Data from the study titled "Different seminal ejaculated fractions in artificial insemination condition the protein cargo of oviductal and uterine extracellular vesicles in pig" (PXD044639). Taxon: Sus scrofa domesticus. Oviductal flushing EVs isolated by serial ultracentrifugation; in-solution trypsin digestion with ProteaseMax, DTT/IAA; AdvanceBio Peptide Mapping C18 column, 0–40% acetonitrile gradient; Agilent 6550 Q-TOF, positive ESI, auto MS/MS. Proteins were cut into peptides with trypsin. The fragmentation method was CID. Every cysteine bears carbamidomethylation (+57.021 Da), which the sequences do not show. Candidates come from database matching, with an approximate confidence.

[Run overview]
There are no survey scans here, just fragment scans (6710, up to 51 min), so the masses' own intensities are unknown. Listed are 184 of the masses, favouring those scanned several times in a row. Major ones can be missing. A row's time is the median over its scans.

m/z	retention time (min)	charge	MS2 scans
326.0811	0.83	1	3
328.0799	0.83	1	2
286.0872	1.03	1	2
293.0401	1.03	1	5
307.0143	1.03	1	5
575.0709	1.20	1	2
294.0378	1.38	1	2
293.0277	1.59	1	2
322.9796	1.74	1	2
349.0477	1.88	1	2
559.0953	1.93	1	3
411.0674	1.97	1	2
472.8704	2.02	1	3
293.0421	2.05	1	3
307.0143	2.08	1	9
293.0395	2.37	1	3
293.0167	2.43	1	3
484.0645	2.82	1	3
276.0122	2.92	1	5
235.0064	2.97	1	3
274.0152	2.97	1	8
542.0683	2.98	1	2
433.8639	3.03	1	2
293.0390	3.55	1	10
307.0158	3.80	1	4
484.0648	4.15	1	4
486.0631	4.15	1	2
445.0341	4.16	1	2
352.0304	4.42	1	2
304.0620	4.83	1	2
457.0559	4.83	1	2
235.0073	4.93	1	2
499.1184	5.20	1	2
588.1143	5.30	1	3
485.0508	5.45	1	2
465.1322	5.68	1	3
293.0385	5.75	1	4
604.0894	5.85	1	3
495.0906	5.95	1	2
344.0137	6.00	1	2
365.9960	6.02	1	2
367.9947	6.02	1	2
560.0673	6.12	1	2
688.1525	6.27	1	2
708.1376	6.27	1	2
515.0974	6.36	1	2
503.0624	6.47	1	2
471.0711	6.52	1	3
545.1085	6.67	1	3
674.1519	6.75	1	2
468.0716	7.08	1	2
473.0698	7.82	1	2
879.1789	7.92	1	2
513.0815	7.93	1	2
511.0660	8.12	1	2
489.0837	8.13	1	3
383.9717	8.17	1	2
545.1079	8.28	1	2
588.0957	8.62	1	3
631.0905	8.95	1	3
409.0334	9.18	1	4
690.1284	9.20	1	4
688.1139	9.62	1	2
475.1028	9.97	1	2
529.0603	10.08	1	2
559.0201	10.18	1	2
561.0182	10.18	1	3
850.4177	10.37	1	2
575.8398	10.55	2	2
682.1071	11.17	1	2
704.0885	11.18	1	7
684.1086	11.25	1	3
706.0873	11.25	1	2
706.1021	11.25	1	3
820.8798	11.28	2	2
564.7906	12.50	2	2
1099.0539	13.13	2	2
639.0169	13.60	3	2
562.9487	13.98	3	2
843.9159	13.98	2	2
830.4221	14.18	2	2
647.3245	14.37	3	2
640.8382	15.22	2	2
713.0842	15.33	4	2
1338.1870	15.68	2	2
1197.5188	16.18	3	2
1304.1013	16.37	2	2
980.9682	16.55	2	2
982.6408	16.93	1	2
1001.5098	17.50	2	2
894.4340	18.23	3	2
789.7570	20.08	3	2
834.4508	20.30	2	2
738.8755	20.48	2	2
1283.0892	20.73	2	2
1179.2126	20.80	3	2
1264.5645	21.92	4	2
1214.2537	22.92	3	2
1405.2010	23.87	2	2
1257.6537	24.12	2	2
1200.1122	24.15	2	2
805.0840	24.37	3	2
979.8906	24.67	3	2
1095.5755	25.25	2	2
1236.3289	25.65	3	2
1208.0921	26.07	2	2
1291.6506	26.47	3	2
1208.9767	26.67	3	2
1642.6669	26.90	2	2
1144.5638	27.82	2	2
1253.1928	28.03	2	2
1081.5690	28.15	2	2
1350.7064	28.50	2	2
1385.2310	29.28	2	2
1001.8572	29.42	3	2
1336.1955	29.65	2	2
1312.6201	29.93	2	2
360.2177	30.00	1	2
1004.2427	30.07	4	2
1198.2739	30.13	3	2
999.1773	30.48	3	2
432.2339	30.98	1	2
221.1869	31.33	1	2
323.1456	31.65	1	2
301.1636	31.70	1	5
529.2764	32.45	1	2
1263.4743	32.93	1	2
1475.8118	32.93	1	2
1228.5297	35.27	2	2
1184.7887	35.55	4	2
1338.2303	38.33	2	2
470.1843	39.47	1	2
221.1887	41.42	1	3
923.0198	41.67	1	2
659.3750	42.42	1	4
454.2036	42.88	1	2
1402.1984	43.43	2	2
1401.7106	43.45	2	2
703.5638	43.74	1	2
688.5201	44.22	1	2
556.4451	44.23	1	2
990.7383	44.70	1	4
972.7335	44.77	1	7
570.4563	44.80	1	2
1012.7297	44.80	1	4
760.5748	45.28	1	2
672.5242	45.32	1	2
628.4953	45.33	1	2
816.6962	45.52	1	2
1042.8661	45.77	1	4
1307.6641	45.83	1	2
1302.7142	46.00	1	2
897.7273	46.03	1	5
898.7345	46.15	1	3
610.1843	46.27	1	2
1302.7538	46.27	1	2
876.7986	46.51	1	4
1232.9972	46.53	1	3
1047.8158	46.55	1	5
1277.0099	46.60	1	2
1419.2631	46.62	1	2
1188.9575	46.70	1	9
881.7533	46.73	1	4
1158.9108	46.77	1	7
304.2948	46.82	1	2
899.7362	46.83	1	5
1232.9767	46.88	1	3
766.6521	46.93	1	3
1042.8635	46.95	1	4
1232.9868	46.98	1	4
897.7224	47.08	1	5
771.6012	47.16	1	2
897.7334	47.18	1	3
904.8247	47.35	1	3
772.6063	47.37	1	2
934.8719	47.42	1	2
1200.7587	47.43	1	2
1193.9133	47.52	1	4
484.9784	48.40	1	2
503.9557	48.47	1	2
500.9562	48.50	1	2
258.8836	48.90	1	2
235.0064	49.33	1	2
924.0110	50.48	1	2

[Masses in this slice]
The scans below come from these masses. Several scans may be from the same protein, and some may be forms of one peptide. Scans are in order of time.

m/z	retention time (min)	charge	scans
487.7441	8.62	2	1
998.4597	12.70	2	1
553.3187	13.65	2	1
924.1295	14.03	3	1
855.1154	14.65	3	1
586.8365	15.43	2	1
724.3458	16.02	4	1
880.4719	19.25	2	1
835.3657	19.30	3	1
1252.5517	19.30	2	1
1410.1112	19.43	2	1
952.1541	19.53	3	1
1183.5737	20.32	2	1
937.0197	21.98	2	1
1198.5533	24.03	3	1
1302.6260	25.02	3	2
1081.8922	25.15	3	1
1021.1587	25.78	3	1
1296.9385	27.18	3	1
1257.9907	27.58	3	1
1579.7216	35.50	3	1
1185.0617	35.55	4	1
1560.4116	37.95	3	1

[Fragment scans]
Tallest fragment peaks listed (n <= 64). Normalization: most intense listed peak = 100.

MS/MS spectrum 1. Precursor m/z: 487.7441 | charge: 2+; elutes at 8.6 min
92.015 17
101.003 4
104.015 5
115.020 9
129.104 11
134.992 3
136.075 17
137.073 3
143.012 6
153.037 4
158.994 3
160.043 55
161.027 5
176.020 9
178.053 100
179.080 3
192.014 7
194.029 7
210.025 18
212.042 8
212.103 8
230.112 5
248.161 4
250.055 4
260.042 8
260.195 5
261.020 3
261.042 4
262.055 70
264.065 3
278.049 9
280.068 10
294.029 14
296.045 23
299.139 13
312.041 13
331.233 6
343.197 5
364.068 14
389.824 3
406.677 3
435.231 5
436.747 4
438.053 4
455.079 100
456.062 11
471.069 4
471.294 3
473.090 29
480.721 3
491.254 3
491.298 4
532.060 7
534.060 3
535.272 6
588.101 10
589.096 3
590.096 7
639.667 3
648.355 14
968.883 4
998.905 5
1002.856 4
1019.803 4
Putative IDs:
1) YYITGETK (confidence 55%)
From: Heat shock protein HSP 90-alpha (HSP90AA1, O02705), if the peptide is right
Marked peaks: 129.104 = y1-H2O, 136.075 = imm(Y), 248.161 = y2, 299.139 = a2, 535.272 = y5, 648.355 = y6

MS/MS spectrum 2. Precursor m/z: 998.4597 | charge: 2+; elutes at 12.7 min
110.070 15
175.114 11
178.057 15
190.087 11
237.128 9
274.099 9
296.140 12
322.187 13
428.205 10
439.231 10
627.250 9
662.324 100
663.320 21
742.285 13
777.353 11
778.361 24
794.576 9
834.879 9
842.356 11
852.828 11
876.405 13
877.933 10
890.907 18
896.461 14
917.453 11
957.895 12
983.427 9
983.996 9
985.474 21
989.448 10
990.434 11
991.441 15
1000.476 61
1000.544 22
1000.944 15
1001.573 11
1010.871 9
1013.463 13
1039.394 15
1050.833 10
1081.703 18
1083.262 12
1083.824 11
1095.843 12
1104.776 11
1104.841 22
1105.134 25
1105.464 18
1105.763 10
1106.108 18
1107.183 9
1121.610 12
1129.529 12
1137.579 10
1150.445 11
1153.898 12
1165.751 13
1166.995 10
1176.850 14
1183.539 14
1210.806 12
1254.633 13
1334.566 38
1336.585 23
Putative IDs:
1) SELHCDQLHVDPENFR (confidence 90%)
From: Hemoglobin subunit beta (HBB, P02067) (or a close relative)
Marked peaks: 110.070 = imm(H), 322.187 = y2, 627.250 = b5, 662.324 = y5, 742.285 = b6, 777.353 = y6, 876.405 = y7, 983.427 = b8, 989.448 = precursor-H2O(2+), 1013.463 = y8, 1254.633 = y10, 1334.566 = b11

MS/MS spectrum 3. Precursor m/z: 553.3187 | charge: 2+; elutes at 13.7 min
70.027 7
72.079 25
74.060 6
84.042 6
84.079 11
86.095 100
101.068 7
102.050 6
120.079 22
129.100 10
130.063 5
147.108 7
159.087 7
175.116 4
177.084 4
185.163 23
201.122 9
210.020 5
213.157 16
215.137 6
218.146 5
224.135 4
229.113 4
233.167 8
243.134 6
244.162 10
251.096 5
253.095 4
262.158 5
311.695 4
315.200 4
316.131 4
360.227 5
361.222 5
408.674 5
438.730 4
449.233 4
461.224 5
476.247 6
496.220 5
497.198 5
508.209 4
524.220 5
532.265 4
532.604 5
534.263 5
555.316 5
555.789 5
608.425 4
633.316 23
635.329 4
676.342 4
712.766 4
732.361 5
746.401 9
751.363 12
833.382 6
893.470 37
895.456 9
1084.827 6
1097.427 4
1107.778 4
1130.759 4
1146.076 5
Putative IDs:
1) VIFITANEAK (confidence 99%)
From: Alpha-2-macroglobulin (A2M, A0A8D1JCS4)
Marked peaks: 72.079 = imm(V), 74.060 = imm(T), 84.079 = imm(K-NH3), 86.095 = imm(L/I), 120.079 = imm(F), 129.100 = y1-H2O, 185.163 = a2, 201.122 = y2-NH3, 213.157 = b2, 215.137 = internal-IT, 218.146 = y2, 360.227 = b3, 438.730 = y8-NH3(2+), 461.224 = y4, 532.265 = y5, 633.316 = y6, 746.401 = y7, 893.470 = y8

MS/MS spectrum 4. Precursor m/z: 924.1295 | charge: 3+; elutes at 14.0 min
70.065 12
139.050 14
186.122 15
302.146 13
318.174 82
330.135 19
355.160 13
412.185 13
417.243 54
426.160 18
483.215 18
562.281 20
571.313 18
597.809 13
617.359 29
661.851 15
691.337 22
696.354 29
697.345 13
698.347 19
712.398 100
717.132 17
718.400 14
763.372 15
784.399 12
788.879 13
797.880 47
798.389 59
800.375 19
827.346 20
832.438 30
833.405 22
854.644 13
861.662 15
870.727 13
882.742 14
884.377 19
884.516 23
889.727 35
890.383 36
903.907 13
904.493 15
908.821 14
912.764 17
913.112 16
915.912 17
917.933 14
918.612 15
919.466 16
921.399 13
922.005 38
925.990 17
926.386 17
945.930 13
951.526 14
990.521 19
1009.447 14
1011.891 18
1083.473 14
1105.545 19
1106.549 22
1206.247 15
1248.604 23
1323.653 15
Putative IDs:
1) KGDGLQLPAADGAAGSNAADSANTSLVNGK (confidence 99%)
From: Calcium-transporting ATPase (A0A8D1L1N1)
Marked peaks: 70.065 = imm(P), 186.122 = b2, 318.174 = y3, 355.160 = internal-PAAD, 417.243 = y4, 483.215 = internal-PAADGA, 562.281 = b12(2+), 597.809 = b13(2+), 617.359 = y6, 661.851 = b15(2+), 696.354 = b16-H2O(2+), 712.398 = b7, 718.400 = y7, 788.879 = y17(2+), 797.880 = b18(2+), 798.389 = b18(2+) iso1, 832.438 = y8, 833.405 = b19(2+), 945.930 = y21(2+), 951.526 = b10, 990.521 = y10, 1105.545 = y11, 1106.549 = b12-NH3, 1248.604 = b14-NH3

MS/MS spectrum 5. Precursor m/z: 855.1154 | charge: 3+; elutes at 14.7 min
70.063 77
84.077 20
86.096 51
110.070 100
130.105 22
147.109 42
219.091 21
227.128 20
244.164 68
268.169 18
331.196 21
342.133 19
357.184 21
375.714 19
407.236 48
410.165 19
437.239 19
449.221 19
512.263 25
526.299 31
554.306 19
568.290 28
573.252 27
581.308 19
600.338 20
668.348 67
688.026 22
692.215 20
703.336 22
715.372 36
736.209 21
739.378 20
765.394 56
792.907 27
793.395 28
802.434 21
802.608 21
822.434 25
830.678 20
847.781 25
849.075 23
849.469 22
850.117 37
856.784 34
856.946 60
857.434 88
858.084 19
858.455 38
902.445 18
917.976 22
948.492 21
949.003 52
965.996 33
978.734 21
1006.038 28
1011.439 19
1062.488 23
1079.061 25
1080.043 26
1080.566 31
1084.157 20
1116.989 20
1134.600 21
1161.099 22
Putative IDs:
1) VGLHFNPAQGLPGSHAHLQVTASPK (confidence 90%)
From: Alpha-2-macroglobulin (A2M, A0A8D1JCS4)
Marked peaks: 70.063 = imm(P), 86.096 = imm(L/I), 110.070 = imm(H), 147.109 = y1, 244.164 = y2, 331.196 = y3, 407.236 = b4, 512.263 = internal-LHFN, 526.299 = y10(2+), 554.306 = b5, 668.348 = b6, 715.372 = y14(2+), 765.394 = b7, 948.492 = y19(2+), 1079.061 = y21(2+), 1134.600 = b11

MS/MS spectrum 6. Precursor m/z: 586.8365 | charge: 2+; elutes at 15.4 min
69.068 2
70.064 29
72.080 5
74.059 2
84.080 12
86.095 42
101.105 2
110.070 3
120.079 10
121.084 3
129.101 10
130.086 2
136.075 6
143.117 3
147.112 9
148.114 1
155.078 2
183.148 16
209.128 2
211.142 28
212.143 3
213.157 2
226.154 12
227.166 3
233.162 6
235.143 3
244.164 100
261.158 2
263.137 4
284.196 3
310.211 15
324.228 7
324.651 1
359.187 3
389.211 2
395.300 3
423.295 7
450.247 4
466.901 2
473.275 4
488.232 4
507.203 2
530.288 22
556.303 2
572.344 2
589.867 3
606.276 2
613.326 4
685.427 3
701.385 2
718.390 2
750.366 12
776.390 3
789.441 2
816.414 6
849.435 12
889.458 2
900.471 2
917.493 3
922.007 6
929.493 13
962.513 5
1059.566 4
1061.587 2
Putative IDs:
1) IPLVYVEDPK (confidence 99%)
From: Alpha-2-macroglobulin (A2M, A0A8D1JCS4)
Marked peaks: 70.064 = imm(P), 72.080 = imm(V), 84.080 = imm(K-NH3), 86.095 = imm(L/I), 101.105 = imm(K), 129.101 = y1-H2O, 130.086 = y1-NH3, 136.075 = imm(Y), 147.112 = y1, 148.114 = y1 iso1, 183.148 = a2, 211.142 = b2, 212.143 = b2 iso1, 213.157 = internal-LV, 226.154 = y2-H2O, 235.143 = internal-VY-CO, 244.164 = y2, 263.137 = internal-VY, 310.211 = internal-PLV, 324.228 = b3, 359.187 = y3, 395.300 = a4, 423.295 = b4, 473.275 = internal-PLVY, 488.232 = y4, 507.203 = internal-YVED, 530.288 = y9(2+), 572.344 = internal-PLVYV, 685.427 = b6, 701.385 = internal-PLVYVE, 750.366 = y6, 849.435 = y7, 929.493 = b8, 962.513 = y8, 1059.566 = y9

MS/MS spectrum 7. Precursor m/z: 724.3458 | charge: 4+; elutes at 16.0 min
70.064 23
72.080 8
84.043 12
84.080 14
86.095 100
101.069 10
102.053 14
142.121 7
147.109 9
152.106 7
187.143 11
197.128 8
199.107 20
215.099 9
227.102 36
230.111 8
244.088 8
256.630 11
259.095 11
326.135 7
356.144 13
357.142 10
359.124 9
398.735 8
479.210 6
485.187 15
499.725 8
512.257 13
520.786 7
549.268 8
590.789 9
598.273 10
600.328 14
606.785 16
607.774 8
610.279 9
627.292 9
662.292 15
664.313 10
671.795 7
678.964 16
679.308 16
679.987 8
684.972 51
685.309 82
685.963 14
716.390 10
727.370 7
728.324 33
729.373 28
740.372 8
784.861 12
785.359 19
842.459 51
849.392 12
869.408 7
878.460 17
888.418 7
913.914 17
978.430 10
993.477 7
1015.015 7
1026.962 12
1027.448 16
Putative IDs:
1) LTQKEEIPEEELNEDVEEIDHAER (confidence 99%)
From: Calcium-transporting ATPase (A0A8D1L1N1)
Marked peaks: 70.064 = imm(P), 72.080 = imm(V), 84.080 = imm(K-NH3), 86.095 = imm(L/I), 187.143 = a2, 197.128 = b2-H2O, 199.107 = internal-PE-CO, 227.102 = internal-PE, 256.630 = y4(2+), 259.095 = internal-EE, 356.144 = internal-PEE, 485.187 = internal-PEEE, 499.725 = y8(2+), 512.257 = y4, 549.268 = y9(2+), 590.789 = b10-NH3(2+), 598.273 = y10-NH3(2+), 600.328 = b5, 606.785 = y10(2+), 627.292 = y5, 662.292 = y11-H2O(2+), 684.972 = y17(3+), 685.309 = y17(3+) iso1, 728.324 = y12(2+), 729.373 = b6, 740.372 = y6, 784.861 = y13(2+), 785.359 = y13(2+) iso1, 842.459 = b7, 849.392 = y14(2+), 869.408 = y7, 913.914 = y15(2+), 978.430 = y16(2+), 1026.962 = y17(2+)

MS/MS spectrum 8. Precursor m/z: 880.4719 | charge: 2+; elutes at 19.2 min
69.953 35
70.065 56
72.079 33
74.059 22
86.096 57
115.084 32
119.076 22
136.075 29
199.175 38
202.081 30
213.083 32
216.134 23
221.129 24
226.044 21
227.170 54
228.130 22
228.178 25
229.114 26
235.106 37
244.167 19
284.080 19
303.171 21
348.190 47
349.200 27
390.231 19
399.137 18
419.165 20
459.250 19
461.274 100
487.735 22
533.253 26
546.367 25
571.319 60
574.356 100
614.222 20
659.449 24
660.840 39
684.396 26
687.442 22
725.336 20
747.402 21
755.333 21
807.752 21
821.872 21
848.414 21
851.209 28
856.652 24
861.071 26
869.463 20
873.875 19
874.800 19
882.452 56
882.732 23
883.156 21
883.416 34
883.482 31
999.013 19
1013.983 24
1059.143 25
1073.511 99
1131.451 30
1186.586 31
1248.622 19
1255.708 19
Putative IDs:
1) LIYAILPDGEVVGDSAK (confidence 50%)
From: Alpha-2-macroglobulin (A2M, A0A8D1JCS4), if the peptide is right
Marked peaks: 70.065 = imm(P), 72.079 = imm(V), 86.096 = imm(L/I), 136.075 = imm(Y), 348.190 = internal-IYA, 390.231 = b3, 461.274 = b4, 574.356 = b5, 659.449 = a6, 687.442 = b6, 1073.511 = y11, 1186.586 = y12

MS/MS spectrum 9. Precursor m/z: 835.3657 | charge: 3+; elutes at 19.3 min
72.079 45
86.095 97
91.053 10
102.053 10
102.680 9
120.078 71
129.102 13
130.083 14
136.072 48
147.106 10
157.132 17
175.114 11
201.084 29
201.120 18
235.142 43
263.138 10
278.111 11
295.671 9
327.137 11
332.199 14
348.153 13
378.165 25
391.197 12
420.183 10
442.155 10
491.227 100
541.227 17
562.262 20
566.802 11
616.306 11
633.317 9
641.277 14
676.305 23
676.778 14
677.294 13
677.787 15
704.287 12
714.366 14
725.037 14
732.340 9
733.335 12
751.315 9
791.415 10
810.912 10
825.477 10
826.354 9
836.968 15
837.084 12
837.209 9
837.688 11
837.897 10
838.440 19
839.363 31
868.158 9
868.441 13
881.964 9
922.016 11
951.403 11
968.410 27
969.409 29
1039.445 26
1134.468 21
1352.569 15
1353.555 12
Putative IDs:
1) VYDYYETAEFAIAEYNAPCSK (confidence 99%)
From: Alpha-2-macroglobulin (A2M, A0A8D1JCS4)
Marked peaks: 72.079 = imm(V), 86.095 = imm(L/I), 120.078 = imm(F), 129.102 = y1-H2O, 201.084 = internal-AE, 235.142 = a2, 263.138 = b2, 278.111 = internal-YN, 348.153 = internal-AEF, 378.165 = b3, 420.183 = y7(2+), 491.227 = y4, 541.227 = b4, 562.262 = y5, 676.305 = y6, 704.287 = b5, 839.363 = y7, 968.410 = y8, 969.409 = y8 iso1, 1039.445 = y9, 1134.468 = b9, 1352.569 = b11

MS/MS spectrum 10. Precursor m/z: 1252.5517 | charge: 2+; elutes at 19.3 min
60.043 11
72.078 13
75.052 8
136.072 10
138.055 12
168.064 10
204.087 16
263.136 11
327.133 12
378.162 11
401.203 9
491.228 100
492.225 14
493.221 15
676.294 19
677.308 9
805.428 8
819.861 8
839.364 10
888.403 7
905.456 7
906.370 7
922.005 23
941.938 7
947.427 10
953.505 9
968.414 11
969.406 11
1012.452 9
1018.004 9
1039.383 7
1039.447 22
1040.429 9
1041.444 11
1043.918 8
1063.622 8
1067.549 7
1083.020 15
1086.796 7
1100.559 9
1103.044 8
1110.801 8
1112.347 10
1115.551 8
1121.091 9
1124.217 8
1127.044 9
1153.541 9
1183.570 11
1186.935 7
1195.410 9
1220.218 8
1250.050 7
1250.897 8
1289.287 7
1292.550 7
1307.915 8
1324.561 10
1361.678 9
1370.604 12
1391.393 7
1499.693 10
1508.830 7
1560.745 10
The same neutral mass as scan 9, at another charge and at about the same time. Shared peaks include scan 9's b2, b3, y4, y7, y8 and y9.
Putative IDs:
1) VYDYYETAEFAIAEYNAPCSK (confidence 90%)
From: Alpha-2-macroglobulin (A2M, A0A8D1JCS4)
Marked peaks: 60.043 = imm(S), 72.078 = imm(V), 263.136 = b2, 378.162 = b3, 491.228 = y4, 677.308 = y12-NH3(2+), 839.364 = y7, 968.414 = y8, 1039.447 = y9, 1499.693 = y13

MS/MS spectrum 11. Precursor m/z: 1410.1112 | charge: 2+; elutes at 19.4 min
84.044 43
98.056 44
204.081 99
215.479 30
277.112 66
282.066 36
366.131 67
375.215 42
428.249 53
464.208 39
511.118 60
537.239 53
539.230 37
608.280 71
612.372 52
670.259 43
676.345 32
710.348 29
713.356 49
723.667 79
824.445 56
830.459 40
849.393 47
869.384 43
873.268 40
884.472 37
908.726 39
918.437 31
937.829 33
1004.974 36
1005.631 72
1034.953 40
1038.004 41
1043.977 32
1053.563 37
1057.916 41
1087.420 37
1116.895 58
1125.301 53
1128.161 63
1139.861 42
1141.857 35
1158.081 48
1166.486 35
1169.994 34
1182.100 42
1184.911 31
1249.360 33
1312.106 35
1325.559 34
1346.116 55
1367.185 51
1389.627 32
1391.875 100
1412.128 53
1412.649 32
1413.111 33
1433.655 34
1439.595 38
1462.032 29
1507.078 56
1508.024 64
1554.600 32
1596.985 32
Putative IDs:
1) YSNVVFLEVDVDDCQDVASECEVK (confidence 60%)
From: Thioredoxin (TXN, P82460), if the peptide is right
Marked peaks: 84.044 = imm(E-H2O), 464.208 = b4, 710.348 = b6, 1169.994 = y20-NH3(2+), 1439.595 = y12, 1554.600 = y13

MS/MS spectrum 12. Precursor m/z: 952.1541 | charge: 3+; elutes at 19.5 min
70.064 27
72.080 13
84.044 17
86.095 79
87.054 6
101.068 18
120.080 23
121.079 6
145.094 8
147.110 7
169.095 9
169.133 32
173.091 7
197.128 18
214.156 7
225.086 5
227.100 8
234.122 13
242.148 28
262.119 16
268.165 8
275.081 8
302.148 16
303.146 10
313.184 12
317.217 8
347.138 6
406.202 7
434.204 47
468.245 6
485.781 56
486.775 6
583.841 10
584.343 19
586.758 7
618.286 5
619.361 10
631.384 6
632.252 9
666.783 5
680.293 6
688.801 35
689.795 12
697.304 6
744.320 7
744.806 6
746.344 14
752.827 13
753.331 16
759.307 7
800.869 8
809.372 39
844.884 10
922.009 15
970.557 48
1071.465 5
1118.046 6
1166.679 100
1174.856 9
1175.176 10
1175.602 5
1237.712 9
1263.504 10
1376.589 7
Putative IDs:
1) ATFNPSQDQCNIQLAPVPEIQSVAVK (confidence 90%)
From: Podocalyxin (PODXL, A0A8D0XBD5)
Marked peaks: 70.064 = imm(P), 72.080 = imm(V), 84.044 = imm(E-H2O), 86.095 = imm(L/I), 87.054 = imm(N), 120.080 = imm(F), 147.110 = y1, 169.095 = internal-AP, 169.133 = internal-PV-CO, 173.091 = b2, 197.128 = internal-PV, 214.156 = internal-IQ-CO, 227.100 = internal-PE, 234.122 = internal-FN-CO, 242.148 = internal-IQ, 262.119 = internal-FN, 268.165 = internal-APV, 275.081 = internal-CN, 302.148 = b3-H2O, 313.184 = internal-QLA, 317.217 = y3, 434.204 = b4, 468.245 = internal-PEIQ, 485.781 = y9(2+), 583.841 = y11(2+), 618.286 = b6, 619.361 = y12(2+), 631.384 = y6, 746.344 = b7, 970.557 = y9, 1166.679 = y11, 1237.712 = y12, 1263.504 = b11, 1376.589 = b12

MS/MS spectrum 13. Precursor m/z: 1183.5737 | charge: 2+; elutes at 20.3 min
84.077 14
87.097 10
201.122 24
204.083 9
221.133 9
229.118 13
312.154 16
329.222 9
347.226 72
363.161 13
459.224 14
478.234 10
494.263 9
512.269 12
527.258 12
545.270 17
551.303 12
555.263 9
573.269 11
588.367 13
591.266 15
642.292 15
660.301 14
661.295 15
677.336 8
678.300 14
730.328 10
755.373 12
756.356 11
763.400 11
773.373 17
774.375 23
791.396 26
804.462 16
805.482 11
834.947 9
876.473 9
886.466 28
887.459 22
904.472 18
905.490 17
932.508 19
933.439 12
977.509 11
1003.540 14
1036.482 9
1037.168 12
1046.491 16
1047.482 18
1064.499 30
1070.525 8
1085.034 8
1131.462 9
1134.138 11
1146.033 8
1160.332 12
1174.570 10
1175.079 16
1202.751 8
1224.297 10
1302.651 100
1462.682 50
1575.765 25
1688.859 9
Putative IDs:
1) EVTFNSLLCPSDAGASEQLSLK (confidence 99%)
From: Alpha-2-macroglobulin (A2M, A0A8D1JCS4)
Marked peaks: 201.122 = a2, 229.118 = b2, 312.154 = b3-H2O, 329.222 = y3-H2O, 347.226 = y3, 459.224 = b4-H2O, 573.269 = b5-H2O, 588.367 = y5, 591.266 = b5, 660.301 = b6-H2O, 661.295 = b6-NH3, 678.300 = b6, 763.400 = a7, 773.373 = b7-H2O, 774.375 = b7-NH3, 791.396 = b7, 804.462 = y7, 886.466 = b8-H2O, 887.459 = b8-NH3, 904.472 = b8, 932.508 = y9, 1003.540 = y10, 1046.491 = b9-H2O, 1047.482 = b9-NH3, 1064.499 = b9, 1174.570 = precursor-H2O(2+), 1175.079 = precursor-NH3(2+), 1302.651 = y13, 1462.682 = y14, 1575.765 = y15, 1688.859 = y16

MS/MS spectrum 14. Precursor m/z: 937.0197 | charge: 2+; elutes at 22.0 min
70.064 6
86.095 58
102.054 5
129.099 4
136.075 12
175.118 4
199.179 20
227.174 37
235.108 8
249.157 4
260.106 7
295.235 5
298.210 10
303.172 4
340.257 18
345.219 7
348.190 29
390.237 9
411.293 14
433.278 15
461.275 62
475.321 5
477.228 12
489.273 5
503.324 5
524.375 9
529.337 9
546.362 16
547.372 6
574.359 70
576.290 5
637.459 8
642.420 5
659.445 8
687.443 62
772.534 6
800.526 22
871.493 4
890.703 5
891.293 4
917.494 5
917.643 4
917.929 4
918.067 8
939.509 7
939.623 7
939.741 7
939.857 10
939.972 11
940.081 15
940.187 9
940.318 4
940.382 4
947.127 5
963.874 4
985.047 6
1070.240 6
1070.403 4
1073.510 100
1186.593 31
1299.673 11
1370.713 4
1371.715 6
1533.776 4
Putative IDs:
1) LLIYAILPDGEVVGDSAK (confidence 90%)
From: Alpha-2-macroglobulin (A2M, A0A8D1JCS4)
Marked peaks: 70.064 = imm(P), 86.095 = imm(L/I), 102.054 = imm(E), 136.075 = imm(Y), 199.179 = a2, 227.174 = b2, 235.108 = internal-YA, 298.210 = internal-AIL, 340.257 = b3, 348.190 = internal-IYA, 390.237 = internal-LIY, 461.275 = internal-LIYA, 477.228 = y5, 503.324 = b4, 546.362 = a5, 574.359 = b5, 659.445 = a6, 687.443 = b6, 772.534 = a7, 800.526 = b7, 1073.510 = y11, 1186.593 = y12, 1299.673 = y13, 1370.713 = y14, 1371.715 = y14 iso1, 1533.776 = y15

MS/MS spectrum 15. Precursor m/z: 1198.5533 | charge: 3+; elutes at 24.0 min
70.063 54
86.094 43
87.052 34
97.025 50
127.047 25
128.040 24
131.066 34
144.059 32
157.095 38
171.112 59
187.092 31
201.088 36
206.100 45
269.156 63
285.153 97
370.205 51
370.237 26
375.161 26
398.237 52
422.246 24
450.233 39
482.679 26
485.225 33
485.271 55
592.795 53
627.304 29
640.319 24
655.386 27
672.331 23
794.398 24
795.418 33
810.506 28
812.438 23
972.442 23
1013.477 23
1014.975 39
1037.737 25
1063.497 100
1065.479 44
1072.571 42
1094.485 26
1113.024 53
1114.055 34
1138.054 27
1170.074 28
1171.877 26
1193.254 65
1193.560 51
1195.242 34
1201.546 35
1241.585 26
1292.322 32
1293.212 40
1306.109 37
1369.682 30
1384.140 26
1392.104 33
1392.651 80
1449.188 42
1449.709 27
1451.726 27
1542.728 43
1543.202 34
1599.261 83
Putative IDs:
1) VANLNGELGDSWIVPLDNLTKDDLEEEEDTHL (confidence 90%)
From: Podocalyxin (PODXL, A0A8D0XBD5)
Marked peaks: 70.063 = imm(P), 86.094 = imm(L/I), 171.112 = b2, 269.156 = y2, 285.153 = b3, 370.205 = y3, 398.237 = b4, 485.225 = y4, 794.398 = b8-NH3, 1014.975 = y17(2+), 1063.497 = y18(2+), 1113.024 = y19(2+), 1306.109 = y22(2+), 1369.682 = b13, 1451.726 = b14-NH3

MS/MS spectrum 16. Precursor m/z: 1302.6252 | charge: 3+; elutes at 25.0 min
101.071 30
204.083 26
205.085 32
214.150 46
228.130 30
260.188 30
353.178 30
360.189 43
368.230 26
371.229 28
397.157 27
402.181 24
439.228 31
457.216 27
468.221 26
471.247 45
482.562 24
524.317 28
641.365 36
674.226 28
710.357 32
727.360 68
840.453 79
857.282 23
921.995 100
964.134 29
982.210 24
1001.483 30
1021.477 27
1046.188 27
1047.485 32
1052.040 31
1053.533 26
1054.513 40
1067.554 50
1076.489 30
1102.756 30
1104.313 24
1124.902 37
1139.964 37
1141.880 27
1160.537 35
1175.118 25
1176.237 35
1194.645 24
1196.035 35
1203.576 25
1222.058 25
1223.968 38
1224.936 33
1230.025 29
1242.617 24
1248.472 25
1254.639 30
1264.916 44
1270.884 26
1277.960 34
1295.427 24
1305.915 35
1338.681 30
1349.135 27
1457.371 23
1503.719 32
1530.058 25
Putative IDs:
1) QIQDLEIPSVEVDPCGDAQAAAEGAVLGLYEYDELK (confidence 60%)
From: Cytosol aminopeptidase (LAP3, P28839), if the peptide is right
Marked peaks: 101.071 = a1, 353.178 = b3-NH3, 371.229 = y3-H2O, 727.360 = b6, 840.453 = b7, 1054.513 = y8-H2O, 1242.617 = y10

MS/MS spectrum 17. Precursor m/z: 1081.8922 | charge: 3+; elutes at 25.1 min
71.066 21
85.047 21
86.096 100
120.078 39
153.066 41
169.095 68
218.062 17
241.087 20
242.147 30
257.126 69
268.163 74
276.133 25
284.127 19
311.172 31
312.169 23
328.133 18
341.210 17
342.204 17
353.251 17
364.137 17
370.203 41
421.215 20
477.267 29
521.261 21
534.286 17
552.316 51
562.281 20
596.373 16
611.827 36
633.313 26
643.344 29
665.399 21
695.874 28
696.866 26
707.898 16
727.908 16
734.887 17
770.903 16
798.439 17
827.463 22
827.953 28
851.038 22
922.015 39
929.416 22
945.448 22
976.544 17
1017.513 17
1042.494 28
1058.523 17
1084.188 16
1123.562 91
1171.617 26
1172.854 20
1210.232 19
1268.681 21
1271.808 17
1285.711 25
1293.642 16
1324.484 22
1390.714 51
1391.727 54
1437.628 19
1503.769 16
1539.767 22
Putative IDs:
1) FQVNNDNLLLLQQISLPAVPGEYSITATGK (confidence 90%)
From: Alpha-2-macroglobulin (A2M, A0A8D1JCS4)
Marked peaks: 86.096 = imm(L/I), 120.078 = imm(F), 268.163 = internal-PAV, 276.133 = b2, 477.267 = y5, 562.281 = y11(2+), 611.827 = y12(2+), 695.874 = y14(2+), 945.448 = b8, 1058.523 = b9, 1123.562 = y11, 1171.617 = b10, 1390.714 = y14, 1391.727 = y14 iso1

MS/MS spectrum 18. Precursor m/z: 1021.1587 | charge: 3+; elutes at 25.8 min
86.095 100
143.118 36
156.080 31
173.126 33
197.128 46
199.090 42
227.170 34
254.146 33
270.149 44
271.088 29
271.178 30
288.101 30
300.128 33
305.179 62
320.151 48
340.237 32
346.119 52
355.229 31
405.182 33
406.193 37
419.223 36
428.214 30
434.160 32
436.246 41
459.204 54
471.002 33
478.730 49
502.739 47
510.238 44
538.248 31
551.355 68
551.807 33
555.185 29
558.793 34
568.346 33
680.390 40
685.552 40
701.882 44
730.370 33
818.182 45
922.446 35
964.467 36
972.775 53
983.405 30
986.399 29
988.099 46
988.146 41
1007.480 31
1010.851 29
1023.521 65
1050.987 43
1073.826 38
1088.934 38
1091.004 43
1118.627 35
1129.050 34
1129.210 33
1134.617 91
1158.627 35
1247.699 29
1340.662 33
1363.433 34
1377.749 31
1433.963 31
Putative IDs:
1) GPVIALEFNGDGAVEGCQLIVNEIFNGTK (confidence 90%)
From: Protein XRP2 (A0A480E0X6)
Marked peaks: 86.095 = imm(L/I), 254.146 = b3, 305.179 = y3, 355.229 = internal-QLI, 419.223 = y4, 434.160 = internal-FNGD, 551.355 = b6, 558.793 = y10-H2O(2+), 680.390 = b7, 922.446 = y8, 1023.521 = y19-H2O(2+), 1134.617 = y10, 1247.699 = y11, 1340.662 = b14

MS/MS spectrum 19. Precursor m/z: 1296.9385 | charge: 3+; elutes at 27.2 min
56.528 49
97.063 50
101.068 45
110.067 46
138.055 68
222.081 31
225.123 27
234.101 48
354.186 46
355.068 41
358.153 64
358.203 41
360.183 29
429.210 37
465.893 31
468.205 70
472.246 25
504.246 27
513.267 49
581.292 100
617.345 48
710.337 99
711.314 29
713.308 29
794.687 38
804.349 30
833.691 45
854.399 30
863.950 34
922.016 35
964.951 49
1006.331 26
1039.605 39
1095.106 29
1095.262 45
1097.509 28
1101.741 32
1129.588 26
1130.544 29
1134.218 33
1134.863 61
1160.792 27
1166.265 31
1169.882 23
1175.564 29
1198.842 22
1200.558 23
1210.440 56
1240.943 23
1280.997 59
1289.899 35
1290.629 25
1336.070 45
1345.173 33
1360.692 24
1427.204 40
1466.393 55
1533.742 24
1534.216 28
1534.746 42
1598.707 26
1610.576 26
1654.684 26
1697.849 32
Putative IDs:
1) [Gln->pyro-Glu]-QIQDLEIPSVEVDPCGDAQAAAEGAVLGLYEYDELK (confidence 60%)
From: Cytosol aminopeptidase (LAP3, P28839), if the peptide is right
Marked peaks: 225.123 = b2, 468.205 = b4, 581.292 = b5, 710.337 = b6, 1533.742 = y29(2+)

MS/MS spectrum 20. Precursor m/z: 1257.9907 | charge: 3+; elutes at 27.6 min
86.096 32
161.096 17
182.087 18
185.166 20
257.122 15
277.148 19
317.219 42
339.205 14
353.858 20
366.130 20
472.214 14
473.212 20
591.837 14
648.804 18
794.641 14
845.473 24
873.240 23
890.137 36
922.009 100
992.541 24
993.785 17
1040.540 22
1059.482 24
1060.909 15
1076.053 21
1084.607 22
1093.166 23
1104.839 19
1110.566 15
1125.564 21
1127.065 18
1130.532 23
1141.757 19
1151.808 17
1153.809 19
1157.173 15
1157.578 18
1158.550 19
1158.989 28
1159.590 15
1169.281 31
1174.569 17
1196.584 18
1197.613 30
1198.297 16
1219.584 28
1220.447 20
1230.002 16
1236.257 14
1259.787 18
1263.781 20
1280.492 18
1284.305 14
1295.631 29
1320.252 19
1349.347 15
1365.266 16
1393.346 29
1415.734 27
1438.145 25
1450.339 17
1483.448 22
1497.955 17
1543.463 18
Putative IDs:
1) MIQTPDADLDVTNIIQAEEPAALATSAFDLNSVLGK (confidence 60%)
From: Aminoacyl tRNA synthase complex-interacting multifunctional protein 2 (AIMP2, A0A8D1QVJ3), if the peptide is right
Marked peaks: 86.096 = imm(L/I), 317.219 = y3, 845.473 = y8, 992.541 = y9

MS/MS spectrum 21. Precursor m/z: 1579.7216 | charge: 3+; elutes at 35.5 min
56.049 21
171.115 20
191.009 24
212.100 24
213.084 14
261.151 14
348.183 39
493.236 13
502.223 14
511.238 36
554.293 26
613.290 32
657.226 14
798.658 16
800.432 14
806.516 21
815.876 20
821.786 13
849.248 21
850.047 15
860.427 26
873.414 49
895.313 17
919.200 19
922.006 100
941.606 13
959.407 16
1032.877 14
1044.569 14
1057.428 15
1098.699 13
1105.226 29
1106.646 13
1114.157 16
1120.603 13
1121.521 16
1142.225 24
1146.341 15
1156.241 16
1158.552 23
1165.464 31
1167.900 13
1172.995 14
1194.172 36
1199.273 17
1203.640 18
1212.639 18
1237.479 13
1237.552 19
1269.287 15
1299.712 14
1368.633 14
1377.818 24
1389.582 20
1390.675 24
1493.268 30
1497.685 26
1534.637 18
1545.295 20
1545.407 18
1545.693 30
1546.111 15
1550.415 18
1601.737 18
Putative IDs:
1) [Acetyl]-PEETQTQDQPM[Oxidation]EEEEVETFAFQAEIAQLMSLIINTFYSNK (confidence 25%)
2) [Acetyl]-PEETQTQDQPMEEEEVETFAFQAEIAQLM[Oxidation]SLIINTFYSNK (confidence 20%)
3) PEETQTQDQPM[Oxidation]EEEEVETFAFQAEIAQLMSLIINTFYSNK[Acetyl] (confidence 15%)
The site of the modification is ambiguous.
From: Heat shock protein HSP 90-alpha (HSP90AA1, O02705), if the peptide is right
Marked peaks for the first candidate: 261.151 = y2, 348.183 = y3, 493.236 = y4-H2O, 511.238 = y4, 873.414 = y7, 1212.639 = y10, 1299.712 = y11

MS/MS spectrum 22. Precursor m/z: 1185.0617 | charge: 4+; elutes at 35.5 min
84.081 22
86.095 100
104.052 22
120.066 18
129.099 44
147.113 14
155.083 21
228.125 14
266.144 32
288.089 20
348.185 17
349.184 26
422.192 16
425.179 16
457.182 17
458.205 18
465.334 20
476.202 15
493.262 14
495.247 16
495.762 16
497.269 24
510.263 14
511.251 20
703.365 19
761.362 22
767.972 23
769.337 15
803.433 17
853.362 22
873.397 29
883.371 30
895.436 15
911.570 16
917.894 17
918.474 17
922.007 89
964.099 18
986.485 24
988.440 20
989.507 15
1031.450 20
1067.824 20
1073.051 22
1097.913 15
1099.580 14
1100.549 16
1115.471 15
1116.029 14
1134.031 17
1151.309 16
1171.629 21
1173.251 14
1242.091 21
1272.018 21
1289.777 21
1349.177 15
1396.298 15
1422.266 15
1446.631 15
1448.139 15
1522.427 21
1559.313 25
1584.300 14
Putative IDs:
1) [Acetyl]-PEETQTQDQPMEEEEVETFAFQAEIAQLM[Oxidation]SLIINTFYSNK (confidence 40%)
2) [Acetyl]-PEETQTQDQPM[Oxidation]EEEEVETFAFQAEIAQLMSLIINTFYSNK (confidence 20%)
The site of the modification is ambiguous.
From: Heat shock protein HSP 90-alpha (HSP90AA1, O02705), if the peptide is right
Marked peaks for the first candidate: 84.081 = imm(K-NH3), 86.095 = imm(L/I), 104.052 = imm(M), 147.113 = y1, 348.185 = y3, 511.251 = y4, 873.397 = y7, 986.485 = y8, 1099.580 = y9, 1100.549 = y19(2+)

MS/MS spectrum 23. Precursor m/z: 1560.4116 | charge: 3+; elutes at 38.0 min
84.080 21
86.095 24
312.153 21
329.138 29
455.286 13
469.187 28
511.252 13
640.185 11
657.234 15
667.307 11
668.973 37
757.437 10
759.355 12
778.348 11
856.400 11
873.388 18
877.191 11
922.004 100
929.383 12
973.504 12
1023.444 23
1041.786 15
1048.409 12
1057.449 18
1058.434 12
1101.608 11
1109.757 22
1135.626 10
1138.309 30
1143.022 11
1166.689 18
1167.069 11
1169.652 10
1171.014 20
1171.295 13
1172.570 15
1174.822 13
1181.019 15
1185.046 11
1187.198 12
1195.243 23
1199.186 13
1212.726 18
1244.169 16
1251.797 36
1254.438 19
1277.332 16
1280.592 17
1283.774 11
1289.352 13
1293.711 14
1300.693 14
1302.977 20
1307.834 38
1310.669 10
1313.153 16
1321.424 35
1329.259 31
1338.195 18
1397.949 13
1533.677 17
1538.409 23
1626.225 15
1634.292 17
Putative IDs:
1) PEETQTQDQPMEEEEVETFAFQAEIAQLMSLIINTFYSNK (confidence 60%)
From: Heat shock protein HSP 90-alpha (HSP90AA1, O02705), if the peptide is right
Marked peaks: 84.080 = imm(K-NH3), 86.095 = imm(L/I), 511.252 = y4, 759.355 = y6, 856.400 = y7-NH3, 929.383 = b8, 1057.449 = b9

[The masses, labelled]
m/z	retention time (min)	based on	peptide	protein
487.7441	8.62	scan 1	YYITGETK (uncertain)	HSP90AA1, if the peptide is right
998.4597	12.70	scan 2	SELHCDQLHVDPENFR	HBB (or a close relative)
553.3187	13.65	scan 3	VIFITANEAK	A2M
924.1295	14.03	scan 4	KGDGLQLPAADGAAGSNAADSANTSLVNGK	Calcium-transporting ATPase (A0A8D1L1N1)
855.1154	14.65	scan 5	VGLHFNPAQGLPGSHAHLQVTASPK	A2M
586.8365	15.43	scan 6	IPLVYVEDPK	A2M
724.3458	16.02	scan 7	LTQKEEIPEEELNEDVEEIDHAER	Calcium-transporting ATPase (A0A8D1L1N1)
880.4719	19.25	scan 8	LIYAILPDGEVVGDSAK (only a guess)	A2M, if the peptide is right
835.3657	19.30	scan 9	VYDYYETAEFAIAEYNAPCSK	A2M
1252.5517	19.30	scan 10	VYDYYETAEFAIAEYNAPCSK	A2M
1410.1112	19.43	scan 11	YSNVVFLEVDVDDCQDVASECEVK (uncertain)	TXN, if the peptide is right
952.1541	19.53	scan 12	ATFNPSQDQCNIQLAPVPEIQSVAVK	PODXL
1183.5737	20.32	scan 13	EVTFNSLLCPSDAGASEQLSLK	A2M
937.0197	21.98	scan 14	LLIYAILPDGEVVGDSAK	A2M
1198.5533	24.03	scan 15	VANLNGELGDSWIVPLDNLTKDDLEEEEDTHL	PODXL
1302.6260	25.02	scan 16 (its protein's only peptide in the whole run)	QIQDLEIPSVEVDPCGDAQAAAEGAVLGLYEYDELK (uncertain)	LAP3, if the peptide is right (rests on one peptide)
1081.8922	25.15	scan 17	FQVNNDNLLLLQQISLPAVPGEYSITATGK	A2M
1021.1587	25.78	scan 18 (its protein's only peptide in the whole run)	GPVIALEFNGDGAVEGCQLIVNEIFNGTK	Protein XRP2 (A0A480E0X6) (rests on one peptide)
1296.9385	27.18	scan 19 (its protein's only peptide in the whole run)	[Gln->pyro-Glu]-QIQDLEIPSVEVDPCGDAQAAAEGAVLGLYEYDELK (uncertain)	LAP3, if the peptide is right (rests on one peptide)
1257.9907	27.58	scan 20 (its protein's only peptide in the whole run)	MIQTPDADLDVTNIIQAEEPAALATSAFDLNSVLGK (uncertain)	AIMP2, if the peptide is right (rests on one peptide)
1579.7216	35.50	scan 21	[Acetyl]-PEETQTQDQPM[Oxidation]EEEEVETFAFQAEIAQLMSLIINTFYSNK (only a guess)	HSP90AA1, if the peptide is right
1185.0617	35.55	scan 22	[Acetyl]-PEETQTQDQPMEEEEVETFAFQAEIAQLM[Oxidation]SLIINTFYSNK (only a guess)	HSP90AA1, if the peptide is right
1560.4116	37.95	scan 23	PEETQTQDQPMEEEEVETFAFQAEIAQLMSLIINTFYSNK (uncertain)	HSP90AA1, if the peptide is right

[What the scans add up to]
- Scans 3, 5, 6, 9, 10, 13, 14 and 17: 7 peptides of Alpha-2-macroglobulin (A2M, A0A8D1JCS4). These scans cover residues 210-219, 431-440, 588-605, 616-640, 966-987, 1343-1372 and 1501-1521 of its 1526 residues. Scan 8 may belong here too.
- Scans 4 and 7: 2 peptides of Calcium-transporting ATPase (A0A8D1L1N1). These scans cover residues 306-335 and 1100-1123 of its 1245 residues.
- Scans 12 and 15: 2 peptides of Podocalyxin (PODXL, A0A8D0XBD5). These scans cover residues 344-369 and 485-516 of its 516 residues.